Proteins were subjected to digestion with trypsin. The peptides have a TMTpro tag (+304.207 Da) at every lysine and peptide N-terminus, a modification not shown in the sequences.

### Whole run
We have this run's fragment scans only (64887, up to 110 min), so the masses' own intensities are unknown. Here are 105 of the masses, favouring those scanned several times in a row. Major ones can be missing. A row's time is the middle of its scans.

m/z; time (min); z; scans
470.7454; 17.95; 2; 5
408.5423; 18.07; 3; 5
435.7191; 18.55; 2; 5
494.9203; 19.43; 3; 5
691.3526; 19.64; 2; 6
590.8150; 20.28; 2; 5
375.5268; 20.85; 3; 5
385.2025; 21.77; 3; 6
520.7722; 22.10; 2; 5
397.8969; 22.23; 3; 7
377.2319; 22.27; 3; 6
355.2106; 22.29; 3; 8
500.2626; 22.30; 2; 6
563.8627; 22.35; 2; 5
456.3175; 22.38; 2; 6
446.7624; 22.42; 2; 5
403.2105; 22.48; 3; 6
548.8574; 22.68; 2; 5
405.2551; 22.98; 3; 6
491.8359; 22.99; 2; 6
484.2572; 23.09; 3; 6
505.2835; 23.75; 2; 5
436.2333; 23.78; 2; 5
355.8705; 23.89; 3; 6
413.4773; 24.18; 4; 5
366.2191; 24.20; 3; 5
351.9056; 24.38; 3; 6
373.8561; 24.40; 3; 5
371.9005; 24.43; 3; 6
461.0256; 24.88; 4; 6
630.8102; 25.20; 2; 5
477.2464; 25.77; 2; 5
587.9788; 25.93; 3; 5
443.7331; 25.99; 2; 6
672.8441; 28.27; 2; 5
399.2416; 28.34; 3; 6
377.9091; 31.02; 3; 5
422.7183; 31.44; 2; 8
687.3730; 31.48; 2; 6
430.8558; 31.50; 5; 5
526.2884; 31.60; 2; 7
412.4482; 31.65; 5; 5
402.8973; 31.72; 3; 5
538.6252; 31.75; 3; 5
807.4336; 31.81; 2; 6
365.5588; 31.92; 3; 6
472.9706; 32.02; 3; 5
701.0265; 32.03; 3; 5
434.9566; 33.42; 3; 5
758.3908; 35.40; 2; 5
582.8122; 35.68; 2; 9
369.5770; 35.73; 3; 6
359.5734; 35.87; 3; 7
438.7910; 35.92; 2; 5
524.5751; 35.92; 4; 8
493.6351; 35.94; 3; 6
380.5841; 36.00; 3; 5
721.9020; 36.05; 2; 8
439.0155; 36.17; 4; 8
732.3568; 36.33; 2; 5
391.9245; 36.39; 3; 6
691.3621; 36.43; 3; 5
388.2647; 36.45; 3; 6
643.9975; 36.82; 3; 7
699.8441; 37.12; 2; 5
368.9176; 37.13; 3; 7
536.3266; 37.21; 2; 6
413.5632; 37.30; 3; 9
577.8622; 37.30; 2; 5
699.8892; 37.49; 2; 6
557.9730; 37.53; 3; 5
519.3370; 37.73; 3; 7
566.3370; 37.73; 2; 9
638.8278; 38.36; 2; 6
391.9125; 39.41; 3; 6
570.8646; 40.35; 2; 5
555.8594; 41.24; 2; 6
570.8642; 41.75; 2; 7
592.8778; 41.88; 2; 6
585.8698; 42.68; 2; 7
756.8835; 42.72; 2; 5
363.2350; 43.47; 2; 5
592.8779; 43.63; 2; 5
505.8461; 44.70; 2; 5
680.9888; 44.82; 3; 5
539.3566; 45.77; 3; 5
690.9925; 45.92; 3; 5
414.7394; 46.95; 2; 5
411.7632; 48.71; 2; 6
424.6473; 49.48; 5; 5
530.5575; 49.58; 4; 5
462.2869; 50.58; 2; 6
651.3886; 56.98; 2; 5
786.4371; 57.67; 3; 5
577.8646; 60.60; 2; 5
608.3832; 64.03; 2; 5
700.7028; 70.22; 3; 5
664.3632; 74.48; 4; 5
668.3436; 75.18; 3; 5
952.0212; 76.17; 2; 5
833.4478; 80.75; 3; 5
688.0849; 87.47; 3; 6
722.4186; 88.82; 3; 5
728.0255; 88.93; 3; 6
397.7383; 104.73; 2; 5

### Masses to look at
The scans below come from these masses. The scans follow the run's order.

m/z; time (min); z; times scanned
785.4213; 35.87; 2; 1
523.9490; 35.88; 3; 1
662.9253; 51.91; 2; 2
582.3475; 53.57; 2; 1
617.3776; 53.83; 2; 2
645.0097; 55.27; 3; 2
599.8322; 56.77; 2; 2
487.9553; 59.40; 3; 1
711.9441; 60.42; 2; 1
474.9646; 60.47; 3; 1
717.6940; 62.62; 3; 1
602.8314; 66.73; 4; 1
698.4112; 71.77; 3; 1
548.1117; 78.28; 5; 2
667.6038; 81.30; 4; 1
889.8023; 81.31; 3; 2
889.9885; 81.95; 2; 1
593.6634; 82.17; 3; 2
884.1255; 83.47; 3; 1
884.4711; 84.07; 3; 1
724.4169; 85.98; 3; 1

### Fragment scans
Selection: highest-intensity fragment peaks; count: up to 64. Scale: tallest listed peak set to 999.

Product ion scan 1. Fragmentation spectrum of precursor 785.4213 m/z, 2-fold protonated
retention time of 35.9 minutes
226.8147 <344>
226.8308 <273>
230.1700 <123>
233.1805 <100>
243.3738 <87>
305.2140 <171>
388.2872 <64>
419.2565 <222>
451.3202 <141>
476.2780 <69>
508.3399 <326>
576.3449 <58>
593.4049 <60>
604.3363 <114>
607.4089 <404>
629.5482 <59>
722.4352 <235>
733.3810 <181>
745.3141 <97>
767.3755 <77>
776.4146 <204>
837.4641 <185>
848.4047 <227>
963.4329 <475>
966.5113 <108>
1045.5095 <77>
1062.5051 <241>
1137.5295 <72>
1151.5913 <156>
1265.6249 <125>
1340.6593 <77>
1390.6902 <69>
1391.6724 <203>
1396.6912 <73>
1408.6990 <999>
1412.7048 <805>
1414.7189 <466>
Fragment assignments: 451.3202 is y1 +K | 508.3399 is y2 +G | 607.4089 is y3 +V | 722.4352 is y4 +D | 837.4641 is y5 +D | 966.5113 is y6 +E | 1151.5913 is y8 +GQ | 419.2565 is b1 +N | 476.2780 is b2 +G | 604.3363 is b3 +Q | 733.3810 is b4 +E | 848.4047 is b5 +D | 963.4329 is b6 +D | 1062.5051 is b7 +V | 576.3449 is a3 | 776.4146 is precursor-H2O^2 | 305.2140 is tag ion
Putative peptide: NGQEDDVGK
Match confidence: 99%

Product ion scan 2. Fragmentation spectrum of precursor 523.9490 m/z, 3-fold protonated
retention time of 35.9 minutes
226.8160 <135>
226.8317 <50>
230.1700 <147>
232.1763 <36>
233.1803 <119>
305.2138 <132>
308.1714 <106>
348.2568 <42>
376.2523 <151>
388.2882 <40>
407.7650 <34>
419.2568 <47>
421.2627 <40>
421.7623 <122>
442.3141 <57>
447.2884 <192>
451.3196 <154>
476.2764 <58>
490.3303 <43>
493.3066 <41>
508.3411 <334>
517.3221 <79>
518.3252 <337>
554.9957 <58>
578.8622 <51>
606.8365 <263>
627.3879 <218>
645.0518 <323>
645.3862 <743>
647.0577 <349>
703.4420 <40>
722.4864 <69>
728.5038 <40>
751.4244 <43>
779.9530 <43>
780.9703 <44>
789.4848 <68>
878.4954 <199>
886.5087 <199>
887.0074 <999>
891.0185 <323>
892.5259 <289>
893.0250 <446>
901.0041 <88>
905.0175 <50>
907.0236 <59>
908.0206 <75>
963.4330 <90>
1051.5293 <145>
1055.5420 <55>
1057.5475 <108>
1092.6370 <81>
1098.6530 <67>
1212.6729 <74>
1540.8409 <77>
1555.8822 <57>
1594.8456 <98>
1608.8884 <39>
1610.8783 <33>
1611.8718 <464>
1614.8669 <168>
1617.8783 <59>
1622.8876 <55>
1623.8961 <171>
Same neutral mass as scan 1, at another charge and at about the same time. The peaks in common include scan 1's b1, b2, b6, y1 and y2.
Fragment assignments: 451.3196 is y1 +K | 508.3411 is y2 +G | 419.2568 is b1 +N | 476.2764 is b2 +G | 963.4330 is b6 | 490.3303 is y2-H2O | 305.2138 is tag ion
Putative peptide: NGQEDDVGK
Match confidence: 90%

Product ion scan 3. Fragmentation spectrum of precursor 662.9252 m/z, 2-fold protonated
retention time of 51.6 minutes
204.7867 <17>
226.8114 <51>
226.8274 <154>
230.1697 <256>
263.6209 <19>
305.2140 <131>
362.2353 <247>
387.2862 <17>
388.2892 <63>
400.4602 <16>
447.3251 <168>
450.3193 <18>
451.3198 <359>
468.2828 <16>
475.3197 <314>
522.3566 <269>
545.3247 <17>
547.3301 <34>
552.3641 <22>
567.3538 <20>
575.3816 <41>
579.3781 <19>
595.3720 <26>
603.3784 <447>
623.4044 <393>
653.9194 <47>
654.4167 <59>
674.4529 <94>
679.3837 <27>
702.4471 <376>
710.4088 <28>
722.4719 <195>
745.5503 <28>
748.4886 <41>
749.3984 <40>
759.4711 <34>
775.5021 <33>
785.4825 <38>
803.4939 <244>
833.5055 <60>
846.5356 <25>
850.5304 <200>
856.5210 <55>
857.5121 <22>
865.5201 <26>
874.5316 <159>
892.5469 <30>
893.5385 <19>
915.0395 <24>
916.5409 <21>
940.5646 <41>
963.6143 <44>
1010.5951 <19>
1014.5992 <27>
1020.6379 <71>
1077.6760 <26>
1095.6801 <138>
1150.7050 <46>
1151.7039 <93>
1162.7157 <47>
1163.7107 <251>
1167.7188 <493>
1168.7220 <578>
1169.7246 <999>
Fragment assignments: 451.3198 is y1 +K | 522.3566 is y2 +A | 623.4044 is y3 +T | 722.4719 is y4 +V | 850.5304 is y5 +Q | 963.6143 is y6 +I | 362.2353 is b1 +G | 475.3197 is b2 +I | 603.3784 is b3 +Q | 702.4471 is b4 +V | 803.4939 is b5 +T | 874.5316 is b6 +A | 833.5055 is y5-NH3 | 785.4825 is b5-H2O | 856.5210 is b6-H2O | 857.5121 is b6-NH3 | 447.3251 is a2 | 575.3816 is a3 | 674.4529 is a4 | 775.5021 is a5 | 846.5356 is a6 | 653.9194 is precursor-H2O^2 | 654.4167 is precursor-NH3^2 | 305.2140 is tag ion
Putative peptide: GIQVTAK
Match confidence: 99%

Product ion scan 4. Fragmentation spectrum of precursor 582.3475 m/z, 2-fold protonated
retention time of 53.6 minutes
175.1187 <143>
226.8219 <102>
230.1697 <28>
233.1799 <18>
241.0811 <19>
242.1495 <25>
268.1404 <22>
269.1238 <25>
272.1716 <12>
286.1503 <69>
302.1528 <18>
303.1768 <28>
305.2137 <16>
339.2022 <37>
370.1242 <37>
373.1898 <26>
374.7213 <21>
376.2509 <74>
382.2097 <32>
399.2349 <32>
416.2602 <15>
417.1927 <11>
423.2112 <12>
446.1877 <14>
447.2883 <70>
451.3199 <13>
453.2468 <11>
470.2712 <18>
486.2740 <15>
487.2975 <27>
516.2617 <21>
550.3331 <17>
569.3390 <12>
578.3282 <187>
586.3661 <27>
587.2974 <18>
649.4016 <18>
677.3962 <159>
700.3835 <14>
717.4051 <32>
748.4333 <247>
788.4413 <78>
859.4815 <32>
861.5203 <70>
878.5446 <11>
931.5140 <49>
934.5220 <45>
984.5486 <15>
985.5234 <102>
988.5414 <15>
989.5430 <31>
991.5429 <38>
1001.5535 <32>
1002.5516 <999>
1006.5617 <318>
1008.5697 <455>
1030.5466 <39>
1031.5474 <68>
Fragment assignments: 175.1187 is y1 +R | 303.1768 is y2 +Q | 416.2602 is y3 +L | 487.2975 is y4 +A | 586.3661 is y5 +V | 717.4051 is y6 +M | 788.4413 is y7 +A | 376.2509 is b1 +A | 447.2883 is b2 +A | 578.3282 is b3 +M | 677.3962 is b4 +V | 748.4333 is b5 +A | 861.5203 is b6 +L | 286.1503 is y2-NH3 | 399.2349 is y3-NH3 | 470.2712 is y4-NH3 | 569.3390 is y5-NH3 | 700.3835 is y6-NH3 | 550.3331 is a3 | 649.4016 is a4 | 302.1528 is internal AMV | 373.1898 is internal AMVA | 305.2137 is tag ion
Putative peptide: AAMVALQR
Match confidence: 99%

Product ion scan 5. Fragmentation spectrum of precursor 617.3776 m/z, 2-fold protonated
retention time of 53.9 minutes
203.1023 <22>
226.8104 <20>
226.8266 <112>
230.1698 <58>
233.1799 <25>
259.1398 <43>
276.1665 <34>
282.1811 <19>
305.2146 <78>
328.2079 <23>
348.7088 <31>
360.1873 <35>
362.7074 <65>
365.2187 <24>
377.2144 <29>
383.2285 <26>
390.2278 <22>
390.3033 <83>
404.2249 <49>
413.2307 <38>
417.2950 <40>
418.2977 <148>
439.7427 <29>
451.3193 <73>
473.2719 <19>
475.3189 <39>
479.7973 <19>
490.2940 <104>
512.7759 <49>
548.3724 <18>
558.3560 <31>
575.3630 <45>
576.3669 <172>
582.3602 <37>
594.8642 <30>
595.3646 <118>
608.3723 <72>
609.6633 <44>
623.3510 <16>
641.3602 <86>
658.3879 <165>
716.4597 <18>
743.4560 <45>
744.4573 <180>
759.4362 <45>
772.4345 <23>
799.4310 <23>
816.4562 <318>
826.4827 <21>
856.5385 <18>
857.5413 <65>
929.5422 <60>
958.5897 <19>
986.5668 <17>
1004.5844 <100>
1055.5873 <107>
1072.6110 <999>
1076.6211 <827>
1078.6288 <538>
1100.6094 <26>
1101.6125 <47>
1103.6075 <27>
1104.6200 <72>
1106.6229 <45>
Fragment assignments: 276.1665 is y2 +TR | 377.2144 is y3 +T | 490.2940 is y4 +L | 658.3879 is y6 +PA | 759.4362 is y7 +T | 816.4562 is y8 +G | 418.2977 is b1 +I | 475.3189 is b2 +G | 576.3669 is b3 +T | 744.4573 is b5 +PA | 857.5413 is b6 +L | 958.5897 is b7 +T | 259.1398 is y2-NH3 | 360.1873 is y3-NH3 | 473.2719 is y4-NH3 | 641.3602 is y6-NH3 | 799.4310 is y8-NH3 | 558.3560 is b3-H2O | 390.3033 is a1 | 548.3724 is a3 | 716.4597 is a5 | 608.3723 is precursor-H2O^2 | 282.1811 is internal PAL | 383.2285 is internal TPAL | 305.2146 is tag ion
Putative peptide: IGTPALTTR
Match confidence: 99%

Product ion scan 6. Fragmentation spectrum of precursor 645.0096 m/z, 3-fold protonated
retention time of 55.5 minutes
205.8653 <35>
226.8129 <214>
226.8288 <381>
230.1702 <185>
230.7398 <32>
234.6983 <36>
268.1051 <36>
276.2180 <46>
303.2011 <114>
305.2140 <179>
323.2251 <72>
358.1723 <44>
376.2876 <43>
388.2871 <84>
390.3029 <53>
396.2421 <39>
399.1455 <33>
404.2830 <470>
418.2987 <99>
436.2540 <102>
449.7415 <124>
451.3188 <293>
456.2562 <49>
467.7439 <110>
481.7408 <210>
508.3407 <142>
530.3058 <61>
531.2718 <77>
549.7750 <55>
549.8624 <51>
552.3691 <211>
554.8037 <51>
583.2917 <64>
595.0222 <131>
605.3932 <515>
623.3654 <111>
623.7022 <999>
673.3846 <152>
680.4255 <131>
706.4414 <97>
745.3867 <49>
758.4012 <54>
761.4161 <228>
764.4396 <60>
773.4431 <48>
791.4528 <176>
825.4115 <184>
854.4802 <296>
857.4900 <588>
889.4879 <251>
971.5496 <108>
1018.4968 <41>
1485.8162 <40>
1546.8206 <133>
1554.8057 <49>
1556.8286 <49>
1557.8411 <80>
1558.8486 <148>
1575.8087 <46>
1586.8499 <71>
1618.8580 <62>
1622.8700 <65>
Fragment assignments: 451.3188 is y1 +K | 552.3691 is y2 +T | 680.4255 is y3 +Q | 971.5496 is y5 +YQ | 554.8037 is y6^2 +H | 436.2540 is b1 +M | 583.2917 is b2 +M(ox) | 825.4115 is b4 +LE | 481.7408 is b5^2 +H | 791.4528 is y4-NH3 | 761.4161 is b4-CH4SO | 305.2140 is tag ion
Putative peptide: MM(ox)LEHYQQTK
Match confidence: 95%

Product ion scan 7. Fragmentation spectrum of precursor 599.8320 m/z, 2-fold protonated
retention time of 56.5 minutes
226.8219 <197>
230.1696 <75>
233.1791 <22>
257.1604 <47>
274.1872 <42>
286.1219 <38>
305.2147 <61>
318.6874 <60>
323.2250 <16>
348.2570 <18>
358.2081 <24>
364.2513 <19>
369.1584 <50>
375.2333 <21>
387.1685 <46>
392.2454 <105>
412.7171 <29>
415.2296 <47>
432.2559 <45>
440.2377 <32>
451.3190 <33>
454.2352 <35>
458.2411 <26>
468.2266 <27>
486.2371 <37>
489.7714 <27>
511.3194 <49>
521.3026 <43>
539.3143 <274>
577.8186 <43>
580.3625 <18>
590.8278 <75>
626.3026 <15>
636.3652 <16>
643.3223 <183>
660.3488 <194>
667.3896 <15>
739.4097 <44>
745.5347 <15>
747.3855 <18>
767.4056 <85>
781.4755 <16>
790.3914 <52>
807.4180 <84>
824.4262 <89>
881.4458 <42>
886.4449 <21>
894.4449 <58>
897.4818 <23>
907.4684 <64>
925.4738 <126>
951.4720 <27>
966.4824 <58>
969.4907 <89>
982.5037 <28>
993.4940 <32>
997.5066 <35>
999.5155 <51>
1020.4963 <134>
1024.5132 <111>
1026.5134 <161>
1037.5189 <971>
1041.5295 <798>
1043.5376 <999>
Fragment assignments: 274.1872 is y2 +VR | 375.2333 is y3 +T | 432.2559 is y4 +G | 660.3488 is y6 +PM | 807.4180 is y7 +F | 392.2454 is b1 +S | 539.3143 is b2 +F | 636.3652 is b3 +P | 767.4056 is b4 +M | 824.4262 is b5 +G | 925.4738 is b6 +T | 257.1604 is y2-NH3 | 358.2081 is y3-NH3 | 415.2296 is y4-NH3 | 643.3223 is y6-NH3 | 790.3914 is y7-NH3 | 521.3026 is b2-H2O | 907.4684 is b6-H2O | 364.2513 is a1 | 511.3194 is a2 | 739.4097 is a4 | 897.4818 is a6 | 590.8278 is precursor-H2O^2 | 286.1219 is internal PMG | 387.1685 is internal PMGT | 486.2371 is internal PMGTV | 305.2147 is tag ion
Putative peptide: SFPMGTVR
Match confidence: 99%

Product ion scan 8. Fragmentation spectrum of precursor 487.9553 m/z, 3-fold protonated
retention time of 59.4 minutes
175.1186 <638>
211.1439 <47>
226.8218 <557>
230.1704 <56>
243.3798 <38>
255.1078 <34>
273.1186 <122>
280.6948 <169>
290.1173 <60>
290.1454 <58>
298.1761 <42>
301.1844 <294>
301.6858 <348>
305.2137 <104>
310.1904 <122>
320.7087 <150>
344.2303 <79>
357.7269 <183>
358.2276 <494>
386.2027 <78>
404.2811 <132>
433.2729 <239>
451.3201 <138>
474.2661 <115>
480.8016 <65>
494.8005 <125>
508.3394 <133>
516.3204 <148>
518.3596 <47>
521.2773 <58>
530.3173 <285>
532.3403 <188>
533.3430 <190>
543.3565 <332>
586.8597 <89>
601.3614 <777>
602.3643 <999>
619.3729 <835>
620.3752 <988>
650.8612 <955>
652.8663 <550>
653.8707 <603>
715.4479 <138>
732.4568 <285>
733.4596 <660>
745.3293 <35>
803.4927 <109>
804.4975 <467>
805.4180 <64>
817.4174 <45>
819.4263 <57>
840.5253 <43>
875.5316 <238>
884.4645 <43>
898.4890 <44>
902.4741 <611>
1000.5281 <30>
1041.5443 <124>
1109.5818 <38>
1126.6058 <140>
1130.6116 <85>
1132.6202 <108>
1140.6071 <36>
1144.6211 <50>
Fragment assignments: 175.1186 is y1 +R | 290.1454 is y2 +D | 474.2661 is y4 +AL | 805.4180 is y7 +LSM | 902.4741 is y8 +P | 404.2811 is b1 +V | 280.6948 is b2^2 +R | 494.8005 is b6^2 | 530.3173 is b7^2 +A | 586.8597 is b8^2 +L | 273.1186 is y2-NH3 | 386.2027 is y3-NH3 | 884.4645 is y8-H2O | 1041.5443 is y9-NH3 | 521.2773 is y9-NH3^2 | 543.3565 is b2-NH3 | 320.7087 is b3-NH3^2 | 840.5253 is b5-NH3 | 290.1173 is internal SMA | 298.1761 is internal PLS | 305.2137 is tag ion
Putative peptide: VRPLSMALDR
Match confidence: 99%

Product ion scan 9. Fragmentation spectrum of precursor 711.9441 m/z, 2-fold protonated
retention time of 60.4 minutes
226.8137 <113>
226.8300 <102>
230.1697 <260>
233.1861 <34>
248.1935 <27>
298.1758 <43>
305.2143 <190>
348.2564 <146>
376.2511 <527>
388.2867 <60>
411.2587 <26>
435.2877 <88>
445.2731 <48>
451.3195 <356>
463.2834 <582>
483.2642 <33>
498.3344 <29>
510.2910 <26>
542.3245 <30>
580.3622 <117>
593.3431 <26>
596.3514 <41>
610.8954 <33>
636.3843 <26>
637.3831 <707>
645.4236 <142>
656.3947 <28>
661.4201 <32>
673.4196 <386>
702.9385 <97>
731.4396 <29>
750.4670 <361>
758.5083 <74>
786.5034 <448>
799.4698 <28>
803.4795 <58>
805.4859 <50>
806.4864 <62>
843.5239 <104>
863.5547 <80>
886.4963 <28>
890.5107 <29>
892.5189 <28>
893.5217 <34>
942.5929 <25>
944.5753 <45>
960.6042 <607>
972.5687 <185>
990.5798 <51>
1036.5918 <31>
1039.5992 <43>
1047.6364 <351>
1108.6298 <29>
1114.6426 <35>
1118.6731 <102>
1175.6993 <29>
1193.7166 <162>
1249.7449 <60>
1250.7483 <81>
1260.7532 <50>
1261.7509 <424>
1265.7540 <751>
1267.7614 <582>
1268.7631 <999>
Fragment assignments: 451.3195 is y1 +K | 580.3622 is y2 +E | 637.3831 is y3 +G | 750.4670 is y4 +L | 863.5547 is y5 +L | 960.6042 is y6 +P | 1047.6364 is y7 +S | 376.2511 is b1 +A | 463.2834 is b2 +S | 673.4196 is b4 +PL | 786.5034 is b5 +L | 843.5239 is b6 +G | 972.5687 is b7 +E | 942.5929 is y6-H2O | 445.2731 is b2-H2O | 542.3245 is b3-H2O | 348.2564 is a1 | 435.2877 is a2 | 645.4236 is a4 | 758.5083 is a5 | 944.5753 is a7 | 702.9385 is precursor-H2O^2 | 298.1758 is internal SPL | 411.2587 is internal SPLL | 510.2910 is internal PLLGE | 305.2143 is tag ion
Putative peptide: ASPLLGEK
Match confidence: 99%

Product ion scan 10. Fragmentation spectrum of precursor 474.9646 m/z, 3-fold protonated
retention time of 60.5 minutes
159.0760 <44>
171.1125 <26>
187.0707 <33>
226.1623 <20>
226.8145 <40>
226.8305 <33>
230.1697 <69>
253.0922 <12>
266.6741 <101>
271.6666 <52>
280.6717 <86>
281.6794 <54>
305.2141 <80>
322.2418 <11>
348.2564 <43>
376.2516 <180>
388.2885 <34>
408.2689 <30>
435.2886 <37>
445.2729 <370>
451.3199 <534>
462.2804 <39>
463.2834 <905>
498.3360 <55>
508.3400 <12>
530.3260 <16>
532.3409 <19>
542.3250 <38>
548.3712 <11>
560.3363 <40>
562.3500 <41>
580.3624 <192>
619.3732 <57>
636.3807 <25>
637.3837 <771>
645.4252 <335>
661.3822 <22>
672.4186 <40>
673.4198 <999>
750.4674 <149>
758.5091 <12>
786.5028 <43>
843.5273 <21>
The same neutral mass as scan 9, in a different charge state and at about the same time. Shared peaks include scan 9's b2, b4, b5, b6, y1, y2, y3 and y4.
Fragment assignments: 451.3199 is y1 +K | 226.1623 is y1^2 | 580.3624 is y2 +E | 637.3837 is y3 +G | 750.4674 is y4 +L | 376.2516 is b1 +A | 463.2834 is b2 +S | 560.3363 is b3 +P | 673.4198 is b4 +L | 786.5028 is b5 +L | 843.5273 is b6 +G | 562.3500 is y2-H2O | 281.6794 is y2-H2O^2 | 619.3732 is y3-H2O | 445.2729 is b2-H2O | 542.3250 is b3-H2O | 348.2564 is a1 | 435.2886 is a2 | 532.3409 is a3 | 645.4252 is a4 | 758.5091 is a5 | 159.0760 is internal GE-CO | 171.1125 is internal LG | 187.0707 is internal GE | 305.2141 is tag ion
Putative peptide: ASPLLGEK
Match confidence: 99%

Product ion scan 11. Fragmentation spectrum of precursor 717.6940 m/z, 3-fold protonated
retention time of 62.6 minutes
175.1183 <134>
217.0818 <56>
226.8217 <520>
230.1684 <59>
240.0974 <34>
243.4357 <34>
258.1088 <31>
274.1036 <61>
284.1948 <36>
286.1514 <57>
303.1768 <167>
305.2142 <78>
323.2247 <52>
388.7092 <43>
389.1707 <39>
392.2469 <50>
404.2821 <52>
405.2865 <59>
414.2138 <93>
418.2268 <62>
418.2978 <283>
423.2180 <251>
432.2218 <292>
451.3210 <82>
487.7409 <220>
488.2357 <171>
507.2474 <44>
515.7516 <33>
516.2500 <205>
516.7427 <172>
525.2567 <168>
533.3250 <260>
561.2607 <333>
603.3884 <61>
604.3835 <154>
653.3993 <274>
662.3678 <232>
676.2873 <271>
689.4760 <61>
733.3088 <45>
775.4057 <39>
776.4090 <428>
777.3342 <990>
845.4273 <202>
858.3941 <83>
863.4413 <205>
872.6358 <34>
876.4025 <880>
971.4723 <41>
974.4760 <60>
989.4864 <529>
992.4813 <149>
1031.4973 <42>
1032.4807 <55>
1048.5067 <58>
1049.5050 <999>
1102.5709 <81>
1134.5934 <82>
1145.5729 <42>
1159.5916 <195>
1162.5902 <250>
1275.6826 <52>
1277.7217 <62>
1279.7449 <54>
Fragment assignments: 175.1183 is y1 +R | 303.1768 is y2 +Q | 432.2218 is y3 +E | 561.2607 is y4 +E | 676.2873 is y5 +D | 777.3342 is y6 +T | 389.1707 is y6^2 | 876.4025 is y7 +V | 989.4864 is y8 +L | 1102.5709 is y9 +L | 1159.5916 is y10 +G | 418.2978 is b1 +I | 533.3250 is b2 +D | 662.3678 is b3 +E | 776.4090 is b4 +N | 863.4413 is b5 +S | 992.4813 is b6 +E | 1049.5050 is b7 +G | 1162.5902 is b8 +L | 1275.6826 is b9 +L | 286.1514 is y2-NH3 | 858.3941 is y7-H2O | 971.4723 is y8-H2O | 845.4273 is b5-H2O | 974.4760 is b6-H2O | 1031.4973 is b7-H2O | 1032.4807 is b7-NH3 | 1134.5934 is a8 | 217.0818 is internal SE | 240.0974 is internal EQ-H2O | 258.1088 is internal EQ | 274.1036 is internal SEG | 284.1948 is internal GLL | 305.2142 is tag ion
Putative peptide: IDENSEGLLVTDEEQR
Match confidence: 99%

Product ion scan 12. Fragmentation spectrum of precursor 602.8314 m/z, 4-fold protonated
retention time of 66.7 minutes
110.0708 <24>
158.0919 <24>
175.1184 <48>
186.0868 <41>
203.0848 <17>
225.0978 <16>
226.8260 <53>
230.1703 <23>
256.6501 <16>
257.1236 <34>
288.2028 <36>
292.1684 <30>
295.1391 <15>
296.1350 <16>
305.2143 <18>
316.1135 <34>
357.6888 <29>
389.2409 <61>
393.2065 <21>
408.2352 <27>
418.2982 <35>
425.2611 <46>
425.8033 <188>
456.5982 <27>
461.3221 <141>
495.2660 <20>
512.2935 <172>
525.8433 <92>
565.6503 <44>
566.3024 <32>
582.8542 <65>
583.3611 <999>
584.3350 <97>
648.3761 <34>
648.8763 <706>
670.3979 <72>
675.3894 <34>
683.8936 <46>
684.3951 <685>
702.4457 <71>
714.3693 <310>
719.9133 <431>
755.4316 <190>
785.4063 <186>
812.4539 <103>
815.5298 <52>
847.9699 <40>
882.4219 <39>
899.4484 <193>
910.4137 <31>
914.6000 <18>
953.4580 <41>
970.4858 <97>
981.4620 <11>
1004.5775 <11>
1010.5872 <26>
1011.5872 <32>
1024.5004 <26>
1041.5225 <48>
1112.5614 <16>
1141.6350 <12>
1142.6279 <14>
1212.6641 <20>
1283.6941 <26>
Fragment assignments: 175.1184 is y1 +R | 288.2028 is y2 +L | 425.2611 is y3 +H | 512.2935 is y4 +S | 256.6501 is y4^2 | 292.1684 is y5^2 +A | 714.3693 is y6 +M | 357.6888 is y6^2 | 785.4063 is y7 +A | 393.2065 is y7^2 | 899.4484 is y8 +N | 970.4858 is y9 +A | 1041.5225 is y10 +A | 1112.5614 is y11 +A | 418.2982 is b1 +L | 425.8033 is b2^2 +K | 461.3221 is b3^2 +A | 525.8433 is b4^2 +E | 583.3611 is b5^2 +D | 648.8763 is b6^2 +M | 684.3951 is b7^2 +A | 719.9133 is b8^2 +A | 755.4316 is b9^2 +A | 812.4539 is b10^2 +N | 847.9699 is b11^2 +A | 158.0919 is y1-NH3 | 408.2352 is y3-NH3 | 495.2660 is y4-NH3 | 566.3024 is y5-NH3 | 882.4219 is y8-NH3 | 953.4580 is y9-NH3 | 1024.5004 is y10-NH3 | 675.3894 is b7-H2O^2 | 186.0868 is internal AN | 203.0848 is internal MA | 225.0978 is internal SH | 257.1236 is internal AAN | 296.1350 is internal ASH | 316.1135 is internal AED | 110.0708 is imm(H) | 305.2143 is tag ion
Putative peptide: LKAEDMAAANAMASHLR
Match confidence: 99%

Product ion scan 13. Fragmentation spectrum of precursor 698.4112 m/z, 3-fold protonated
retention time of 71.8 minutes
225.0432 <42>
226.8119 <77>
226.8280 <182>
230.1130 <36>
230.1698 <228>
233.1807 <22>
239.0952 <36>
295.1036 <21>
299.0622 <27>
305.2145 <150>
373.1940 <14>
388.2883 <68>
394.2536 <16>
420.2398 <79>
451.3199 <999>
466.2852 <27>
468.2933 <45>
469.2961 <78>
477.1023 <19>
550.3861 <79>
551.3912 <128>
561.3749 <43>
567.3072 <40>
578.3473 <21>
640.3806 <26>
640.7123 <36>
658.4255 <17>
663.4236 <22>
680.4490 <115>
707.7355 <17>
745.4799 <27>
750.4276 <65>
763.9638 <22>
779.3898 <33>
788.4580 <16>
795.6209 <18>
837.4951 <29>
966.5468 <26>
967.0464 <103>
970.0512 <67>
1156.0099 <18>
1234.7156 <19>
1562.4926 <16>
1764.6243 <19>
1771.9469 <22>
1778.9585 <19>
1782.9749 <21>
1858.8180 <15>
Fragment assignments: 451.3199 is y1 +K | 763.9638 is y8^2 | 837.4951 is y9^2 +F | 420.2398 is b1 +D | 567.3072 is b2 +F | 779.3898 is b4 +PD | 305.2145 is tag ion
Putative peptide: DFPDVANFKK
Match confidence: 45%
Other contenders: other (55%)

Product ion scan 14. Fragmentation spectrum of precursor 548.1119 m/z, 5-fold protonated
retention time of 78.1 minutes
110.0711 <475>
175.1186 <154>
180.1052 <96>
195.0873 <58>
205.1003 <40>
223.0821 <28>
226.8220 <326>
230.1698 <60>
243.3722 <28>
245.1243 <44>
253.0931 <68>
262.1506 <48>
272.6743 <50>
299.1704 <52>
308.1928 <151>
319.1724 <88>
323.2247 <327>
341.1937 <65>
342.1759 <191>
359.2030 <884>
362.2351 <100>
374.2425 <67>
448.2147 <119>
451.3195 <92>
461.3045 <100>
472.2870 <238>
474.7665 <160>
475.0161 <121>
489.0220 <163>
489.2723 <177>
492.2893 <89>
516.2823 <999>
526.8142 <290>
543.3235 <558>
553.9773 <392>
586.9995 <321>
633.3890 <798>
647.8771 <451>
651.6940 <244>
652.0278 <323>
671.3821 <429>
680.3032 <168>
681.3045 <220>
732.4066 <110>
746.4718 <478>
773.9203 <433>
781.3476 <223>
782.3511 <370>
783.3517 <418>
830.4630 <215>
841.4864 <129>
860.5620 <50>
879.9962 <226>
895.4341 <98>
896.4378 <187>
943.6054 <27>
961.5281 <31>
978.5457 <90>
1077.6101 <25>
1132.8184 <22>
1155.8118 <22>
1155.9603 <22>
Fragment assignments: -
Putative peptide: no reliable match
Part of the spectrum fits: GVTAIITMTESGR, 3+, precursor 547.30. Ions: 175.1186 is y1 | 319.1724 is y3 | 448.2147 is y4 | 461.3045 is b2 | 633.3890 is b4 | 680.3032 is y6 | 746.4718 is b5 | 781.3476 is y7

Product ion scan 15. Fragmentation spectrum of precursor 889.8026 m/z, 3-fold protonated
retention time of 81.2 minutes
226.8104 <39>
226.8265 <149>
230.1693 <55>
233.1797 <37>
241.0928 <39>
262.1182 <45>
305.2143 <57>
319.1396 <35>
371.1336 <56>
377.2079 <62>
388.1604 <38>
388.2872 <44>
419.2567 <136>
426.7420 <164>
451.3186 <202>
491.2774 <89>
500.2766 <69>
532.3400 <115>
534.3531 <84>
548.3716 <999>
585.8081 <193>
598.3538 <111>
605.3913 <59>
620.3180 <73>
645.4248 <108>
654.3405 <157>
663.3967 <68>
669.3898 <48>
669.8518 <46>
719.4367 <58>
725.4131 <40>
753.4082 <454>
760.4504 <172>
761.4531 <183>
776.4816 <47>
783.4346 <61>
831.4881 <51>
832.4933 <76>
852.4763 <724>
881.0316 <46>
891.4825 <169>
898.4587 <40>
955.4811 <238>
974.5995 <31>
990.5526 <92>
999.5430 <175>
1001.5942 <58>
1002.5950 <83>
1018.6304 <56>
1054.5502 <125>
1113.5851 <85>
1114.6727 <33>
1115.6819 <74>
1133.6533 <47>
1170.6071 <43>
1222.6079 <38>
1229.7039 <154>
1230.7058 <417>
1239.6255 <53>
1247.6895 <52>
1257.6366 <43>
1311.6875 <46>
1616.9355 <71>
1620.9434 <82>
Fragment assignments: 451.3186 is y1 +K | 598.3538 is y2 +M(ox) | 669.3898 is y3 +A | 783.4346 is y4 +N | 898.4587 is y5 +D | 955.4811 is y6 +G | 1054.5502 is y7 +V | 1311.6875 is y10 +GSL | 491.2774 is b2 +AD | 654.3405 is b3 +Y | 753.4082 is b4 +V | 852.4763 is b5 +V | 999.5430 is b6 +F | 1113.5851 is b7 +N | 1170.6071 is b8 +G | 1257.6366 is b9 +S | 534.3531 is y2-CH4SO | 605.3913 is y3-CH4SO | 719.4367 is y4-CH4SO | 891.4825 is y6-CH4SO | 990.5526 is y7-CH4SO | 1247.6895 is y10-CH4SO | 1239.6255 is b9-H2O | 725.4131 is a4 | 319.1396 is internal FNG | 305.2143 is tag ion
Putative peptide: ADYVVFNGSVGSLVGDNAM(ox)K
Match confidence: 99%
Another precursor seems to contribute: NLIDAGILDPK, 2+, precursor 889.04. Ions: 532.3400 is b2 | 548.3716 is y2 | 645.4248 is b3 | 663.3967 is y3 | 760.4504 is b4 | 776.4816 is y4 | 831.4881 is b5 | 1001.5942 is b7 | 1114.6727 is b8 | 1229.7039 is b9

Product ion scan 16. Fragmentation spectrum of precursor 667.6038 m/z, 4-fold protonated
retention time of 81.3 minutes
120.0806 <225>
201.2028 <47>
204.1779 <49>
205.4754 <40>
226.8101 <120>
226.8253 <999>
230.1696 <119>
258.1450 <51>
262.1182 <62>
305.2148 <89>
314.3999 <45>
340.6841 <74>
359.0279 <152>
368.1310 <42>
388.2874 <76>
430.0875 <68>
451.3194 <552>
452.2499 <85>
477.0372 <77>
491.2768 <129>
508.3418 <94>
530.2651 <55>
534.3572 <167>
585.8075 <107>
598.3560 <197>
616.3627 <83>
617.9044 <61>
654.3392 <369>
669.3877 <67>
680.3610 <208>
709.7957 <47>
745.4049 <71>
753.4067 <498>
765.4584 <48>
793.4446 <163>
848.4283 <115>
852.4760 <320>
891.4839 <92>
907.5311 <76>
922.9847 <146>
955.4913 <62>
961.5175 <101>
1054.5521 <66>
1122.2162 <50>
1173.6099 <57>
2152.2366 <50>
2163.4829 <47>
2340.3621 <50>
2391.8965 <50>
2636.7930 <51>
Same neutral mass as scan 15, at another charge and at about the same time. Shared peaks include scan 15's b3, b4, b5, y1, y2, y3, y6 and y7.
Fragment assignments: 451.3194 is y1 +K | 598.3560 is y2 +M(ox) | 669.3877 is y3 +A | 955.4913 is y6 +GDN | 1054.5521 is y7 +V | 491.2768 is b2 +AD | 654.3392 is b3 +Y | 753.4067 is b4 +V | 852.4760 is b5 +V | 534.3572 is y2-CH4SO | 891.4839 is y6-CH4SO | 258.1450 is internal GSL | 120.0806 is imm(F) | 305.2148 is tag ion
Putative peptide: ADYVVFNGSVGSLVGDNAM(ox)K
Match confidence: 90%

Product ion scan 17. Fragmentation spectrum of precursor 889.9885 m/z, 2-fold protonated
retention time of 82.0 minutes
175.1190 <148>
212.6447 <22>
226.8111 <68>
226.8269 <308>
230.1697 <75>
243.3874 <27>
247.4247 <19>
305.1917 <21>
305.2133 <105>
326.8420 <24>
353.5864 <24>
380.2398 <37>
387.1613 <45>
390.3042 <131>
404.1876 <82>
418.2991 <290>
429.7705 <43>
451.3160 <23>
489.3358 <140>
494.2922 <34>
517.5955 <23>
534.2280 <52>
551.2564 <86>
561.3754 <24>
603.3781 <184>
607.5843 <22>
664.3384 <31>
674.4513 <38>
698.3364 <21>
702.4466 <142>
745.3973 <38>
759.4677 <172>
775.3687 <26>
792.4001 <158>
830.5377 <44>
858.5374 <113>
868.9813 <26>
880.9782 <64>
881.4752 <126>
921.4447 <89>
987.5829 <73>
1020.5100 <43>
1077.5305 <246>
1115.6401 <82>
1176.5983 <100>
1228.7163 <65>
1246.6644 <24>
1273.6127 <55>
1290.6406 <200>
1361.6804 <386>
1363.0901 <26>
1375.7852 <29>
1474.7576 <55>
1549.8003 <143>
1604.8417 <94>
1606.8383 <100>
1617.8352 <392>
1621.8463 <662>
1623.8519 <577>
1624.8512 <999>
Fragment assignments: 175.1190 is y1 +R | 404.1876 is y4 +GGD | 551.2564 is y5 +F | 664.3384 is y6 +I | 792.4001 is y7 +Q | 921.4447 is y8 +E | 1020.5100 is y9 +V | 1077.5305 is y10 +G | 1176.5983 is y11 +V | 1290.6406 is y12 +N | 1361.6804 is y13 +A | 418.2991 is b1 +L | 489.3358 is b2 +A | 603.3781 is b3 +N | 702.4466 is b4 +V | 759.4677 is b5 +G | 858.5374 is b6 +V | 987.5829 is b7 +E | 1115.6401 is b8 +Q | 1228.7163 is b9 +I | 1375.7852 is b10 +F | 387.1613 is y4-NH3 | 534.2280 is y5-NH3 | 775.3687 is y7-NH3 | 1273.6127 is y12-NH3 | 390.3042 is a1 | 674.4513 is a4 | 830.5377 is a6 | 880.9782 is precursor-H2O^2 | 881.4752 is precursor-NH3^2 | 305.2133 is tag ion
Putative peptide: LANVGVEQIFGGDR
Match confidence: 99%

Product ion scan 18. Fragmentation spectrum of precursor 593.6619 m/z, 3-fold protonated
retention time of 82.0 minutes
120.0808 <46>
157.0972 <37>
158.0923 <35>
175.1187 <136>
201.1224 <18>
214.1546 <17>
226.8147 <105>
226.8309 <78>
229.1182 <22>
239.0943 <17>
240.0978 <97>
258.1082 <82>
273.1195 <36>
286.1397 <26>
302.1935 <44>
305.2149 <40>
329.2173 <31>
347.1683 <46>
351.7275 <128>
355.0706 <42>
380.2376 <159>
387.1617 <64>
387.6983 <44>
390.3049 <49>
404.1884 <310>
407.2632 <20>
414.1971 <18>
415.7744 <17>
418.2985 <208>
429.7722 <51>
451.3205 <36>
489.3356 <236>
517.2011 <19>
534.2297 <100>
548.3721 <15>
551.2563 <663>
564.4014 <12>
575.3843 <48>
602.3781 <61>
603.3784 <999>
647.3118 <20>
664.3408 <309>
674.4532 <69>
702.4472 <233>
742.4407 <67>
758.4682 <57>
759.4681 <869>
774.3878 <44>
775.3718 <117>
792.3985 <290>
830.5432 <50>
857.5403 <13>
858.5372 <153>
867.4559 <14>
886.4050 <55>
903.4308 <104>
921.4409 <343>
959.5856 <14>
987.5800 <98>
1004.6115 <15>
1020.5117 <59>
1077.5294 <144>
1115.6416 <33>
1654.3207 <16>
The same neutral mass as scan 17, in a different charge state and at about the same time. Recurring here: scan 17's y1, y4, y5, y6, y7, y8, y9 and y10.
Fragment assignments: 175.1187 is y1 +R | 347.1683 is y3 +GD | 404.1884 is y4 +G | 551.2563 is y5 +F | 664.3408 is y6 +I | 792.3985 is y7 +Q | 921.4409 is y8 +E | 1020.5117 is y9 +V | 1077.5294 is y10 +G | 418.2985 is b1 +L | 489.3356 is b2 +A | 603.3784 is b3 +N | 702.4472 is b4 +V | 759.4681 is b5 +G | 858.5372 is b6 +V | 987.5800 is b7 +E | 1115.6416 is b8 +Q | 158.0923 is y1-NH3 | 273.1195 is y2-NH3 | 387.1617 is y4-NH3 | 534.2297 is y5-NH3 | 647.3118 is y6-NH3 | 774.3878 is y7-H2O | 775.3718 is y7-NH3 | 387.6983 is y7-H2O^2 | 903.4308 is y8-H2O | 742.4407 is b5-NH3 | 390.3049 is a1 | 575.3843 is a3 | 674.4532 is a4 | 830.5432 is a6 | 959.5856 is a7 | 157.0972 is internal VG | 201.1224 is internal VE-CO | 229.1182 is internal VE | 240.0978 is internal EQ-H2O | 258.1082 is internal EQ | 286.1397 is internal GVE | 414.1971 is internal GVEQ | 120.0808 is imm(F) | 305.2149 is tag ion
Putative peptide: LANVGVEQIFGGDR
Match confidence: 99%

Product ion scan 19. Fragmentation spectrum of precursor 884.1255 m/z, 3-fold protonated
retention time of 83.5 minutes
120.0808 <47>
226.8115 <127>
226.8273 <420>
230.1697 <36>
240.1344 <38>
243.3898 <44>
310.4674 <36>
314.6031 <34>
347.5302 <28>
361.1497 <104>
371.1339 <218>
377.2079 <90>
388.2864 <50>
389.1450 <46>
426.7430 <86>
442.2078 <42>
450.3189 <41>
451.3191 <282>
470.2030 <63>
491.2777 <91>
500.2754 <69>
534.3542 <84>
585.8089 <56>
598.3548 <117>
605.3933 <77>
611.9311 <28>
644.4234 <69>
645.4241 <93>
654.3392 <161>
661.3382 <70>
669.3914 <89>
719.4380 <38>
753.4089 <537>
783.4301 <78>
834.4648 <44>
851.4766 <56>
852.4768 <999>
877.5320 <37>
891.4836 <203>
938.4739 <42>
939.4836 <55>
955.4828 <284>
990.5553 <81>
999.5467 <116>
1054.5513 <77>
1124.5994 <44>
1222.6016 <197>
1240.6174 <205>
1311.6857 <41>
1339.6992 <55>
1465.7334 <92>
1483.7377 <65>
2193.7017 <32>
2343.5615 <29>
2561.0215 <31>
Compared with scan 15, the neutral mass is about 17.03 Da lighter. Recurring here: scan 15's b6, y1, y2, y3, y4, y6, y7 and y10. Shifted by that mass: scan 15's b9 to 1240.6174.
Fragment assignments: 451.3191 is y1 +K | 598.3548 is y2 +M(ox) | 669.3914 is y3 +A | 783.4301 is y4 +N | 955.4828 is y6 +GD | 1054.5513 is y7 +V | 1311.6857 is y10 +GSL | 491.2777 is b2 +AD | 654.3392 is b3 +Y | 753.4089 is b4 +V | 852.4768 is b5 +V | 999.5467 is b6 +F | 1240.6174 is b9 +N(-nh3)GS | 1483.7377 is b12 +VGS | 534.3542 is y2-CH4SO | 605.3933 is y3-CH4SO | 719.4380 is y4-CH4SO | 891.4836 is y6-CH4SO | 990.5553 is y7-CH4SO | 834.4648 is b5-H2O | 1222.6016 is b9-H2O | 1465.7334 is b12-H2O | 389.1450 is internal FN(-nh3)GS | 120.0808 is imm(F)
Putative peptide: ADYVVFN(-nh3)GSVGSLVGDNAM(ox)K
Match confidence: 55%
Other contenders: other (45%)

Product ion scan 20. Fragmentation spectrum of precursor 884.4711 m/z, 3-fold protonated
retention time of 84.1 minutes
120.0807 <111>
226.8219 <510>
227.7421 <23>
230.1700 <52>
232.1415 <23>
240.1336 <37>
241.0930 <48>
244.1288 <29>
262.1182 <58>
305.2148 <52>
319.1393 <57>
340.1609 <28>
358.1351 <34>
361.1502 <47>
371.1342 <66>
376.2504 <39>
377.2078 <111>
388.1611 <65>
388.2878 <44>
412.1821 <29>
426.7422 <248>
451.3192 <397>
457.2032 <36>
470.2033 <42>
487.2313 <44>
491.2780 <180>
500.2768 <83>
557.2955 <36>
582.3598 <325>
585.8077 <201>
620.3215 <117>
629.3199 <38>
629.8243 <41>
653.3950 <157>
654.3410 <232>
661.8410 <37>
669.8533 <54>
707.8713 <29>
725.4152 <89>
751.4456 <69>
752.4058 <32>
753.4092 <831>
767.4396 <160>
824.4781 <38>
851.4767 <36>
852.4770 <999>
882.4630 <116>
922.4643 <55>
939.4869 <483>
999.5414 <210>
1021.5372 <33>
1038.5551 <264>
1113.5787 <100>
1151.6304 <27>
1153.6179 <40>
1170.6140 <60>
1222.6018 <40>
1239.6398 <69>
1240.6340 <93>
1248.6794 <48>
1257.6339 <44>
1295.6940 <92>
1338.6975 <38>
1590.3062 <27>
Relative to scan 15, the neutral mass is about 15.99 Da lighter. Shared peaks include that scan's b3, b4, b5, b6, b7, b8, b9 and y1. Moved by the same mass: scan 15's y2 to 582.3598, y3 to 653.3950, y4 to 767.4396, y5 to 882.4630, y6 to 939.4869.
Fragment assignments: 451.3192 is y1 +K | 582.3598 is y2 +M | 653.3950 is y3 +A | 767.4396 is y4 +N | 882.4630 is y5 +D | 939.4869 is y6 +G | 1038.5551 is y7 +V | 1151.6304 is y8 +L | 1295.6940 is y10 +GS | 376.2504 is b1 +A | 491.2780 is b2 +D | 654.3410 is b3 +Y | 753.4092 is b4 +V | 852.4770 is b5 +V | 999.5414 is b6 +F | 1113.5787 is b7 +N | 1170.6140 is b8 +G | 1257.6339 is b9 +S | 922.4643 is y6-NH3 | 1021.5372 is y7-NH3 | 1239.6398 is b9-H2O | 1338.6975 is b10-H2O | 725.4152 is a4 | 824.4781 is a5 | 244.1288 is internal GSV | 262.1182 is internal FN | 319.1393 is internal FNG | 358.1351 is internal GDNA | 120.0807 is imm(F) | 305.2148 is tag ion | 1240.6340 is b9-H2O 13C
Putative peptide: ADYVVFNGSVGSLVGDNAMK
Match confidence: 99%

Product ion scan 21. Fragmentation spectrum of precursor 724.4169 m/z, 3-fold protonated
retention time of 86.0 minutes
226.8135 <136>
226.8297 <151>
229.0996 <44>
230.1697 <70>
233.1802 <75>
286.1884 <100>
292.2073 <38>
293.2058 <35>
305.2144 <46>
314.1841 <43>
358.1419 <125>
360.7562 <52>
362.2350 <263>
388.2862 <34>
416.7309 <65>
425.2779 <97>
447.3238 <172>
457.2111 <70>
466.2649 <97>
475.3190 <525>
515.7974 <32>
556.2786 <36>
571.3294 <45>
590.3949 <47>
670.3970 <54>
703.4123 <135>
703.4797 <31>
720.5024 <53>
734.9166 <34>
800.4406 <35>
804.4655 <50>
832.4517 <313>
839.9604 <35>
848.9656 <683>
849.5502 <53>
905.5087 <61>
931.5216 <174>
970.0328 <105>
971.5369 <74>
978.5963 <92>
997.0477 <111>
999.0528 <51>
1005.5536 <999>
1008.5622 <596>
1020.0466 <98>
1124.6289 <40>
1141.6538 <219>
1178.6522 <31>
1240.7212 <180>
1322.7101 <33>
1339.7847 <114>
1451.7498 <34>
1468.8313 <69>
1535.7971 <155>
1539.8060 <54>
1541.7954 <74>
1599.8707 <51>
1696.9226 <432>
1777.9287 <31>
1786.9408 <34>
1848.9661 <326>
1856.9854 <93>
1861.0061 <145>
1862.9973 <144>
Fragment assignments: 720.5024 is y3 +LKR | 360.7562 is y3^2 | 849.5502 is y4 +E | 425.2779 is y4^2 | 978.5963 is y5 +E | 1141.6538 is y6 +Y | 571.3294 is y6^2 | 1240.7212 is y7 +V | 1339.7847 is y8 +V | 670.3970 is y8^2 | 1468.8313 is y9 +E | 734.9166 is y9^2 | 1599.8707 is y10 +M | 800.4406 is y10^2 | 1696.9226 is y11 +P | 848.9656 is y11^2 | 905.5087 is y12^2 +L | 362.2350 is b1 +G | 475.3190 is b2 +L | 703.4123 is b4 +PM | 832.4517 is b5 +E | 931.5216 is b6 +V | 1451.7498 is b10 | 590.3949 is y2-NH3 | 703.4797 is y3-NH3 | 1124.6289 is y6-NH3 | 839.9604 is y11-H2O^2 | 447.3238 is a2 | 804.4655 is a5 | 229.0996 is internal PM | 358.1419 is internal PME | 457.2111 is internal PMEV | 556.2786 is internal PMEVV | 305.2144 is tag ion
Putative peptide: GLPMEVVYEELKR
Match confidence: 99%

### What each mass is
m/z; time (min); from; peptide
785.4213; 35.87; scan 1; NGQEDDVGK
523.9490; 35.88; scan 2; NGQEDDVGK
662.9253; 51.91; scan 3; GIQVTAK
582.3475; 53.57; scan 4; AAMVALQR
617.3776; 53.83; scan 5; IGTPALTTR
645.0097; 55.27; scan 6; MM(ox)LEHYQQTK
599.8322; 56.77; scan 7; SFPMGTVR
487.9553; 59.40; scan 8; VRPLSMALDR
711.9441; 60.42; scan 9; ASPLLGEK
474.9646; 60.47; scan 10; ASPLLGEK
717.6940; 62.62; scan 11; IDENSEGLLVTDEEQR
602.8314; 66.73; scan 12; LKAEDMAAANAMASHLR
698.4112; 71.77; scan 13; DFPDVANFKK (only a guess)
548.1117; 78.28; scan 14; not assigned
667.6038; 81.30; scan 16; ADYVVFNGSVGSLVGDNAM(ox)K
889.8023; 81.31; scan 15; ADYVVFNGSVGSLVGDNAM(ox)K
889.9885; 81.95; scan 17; LANVGVEQIFGGDR
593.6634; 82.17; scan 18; LANVGVEQIFGGDR
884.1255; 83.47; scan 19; ADYVVFN(-nh3)GSVGSLVGDNAM(ox)K (uncertain)
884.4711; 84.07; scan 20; ADYVVFNGSVGSLVGDNAMK
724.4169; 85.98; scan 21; GLPMEVVYEELKR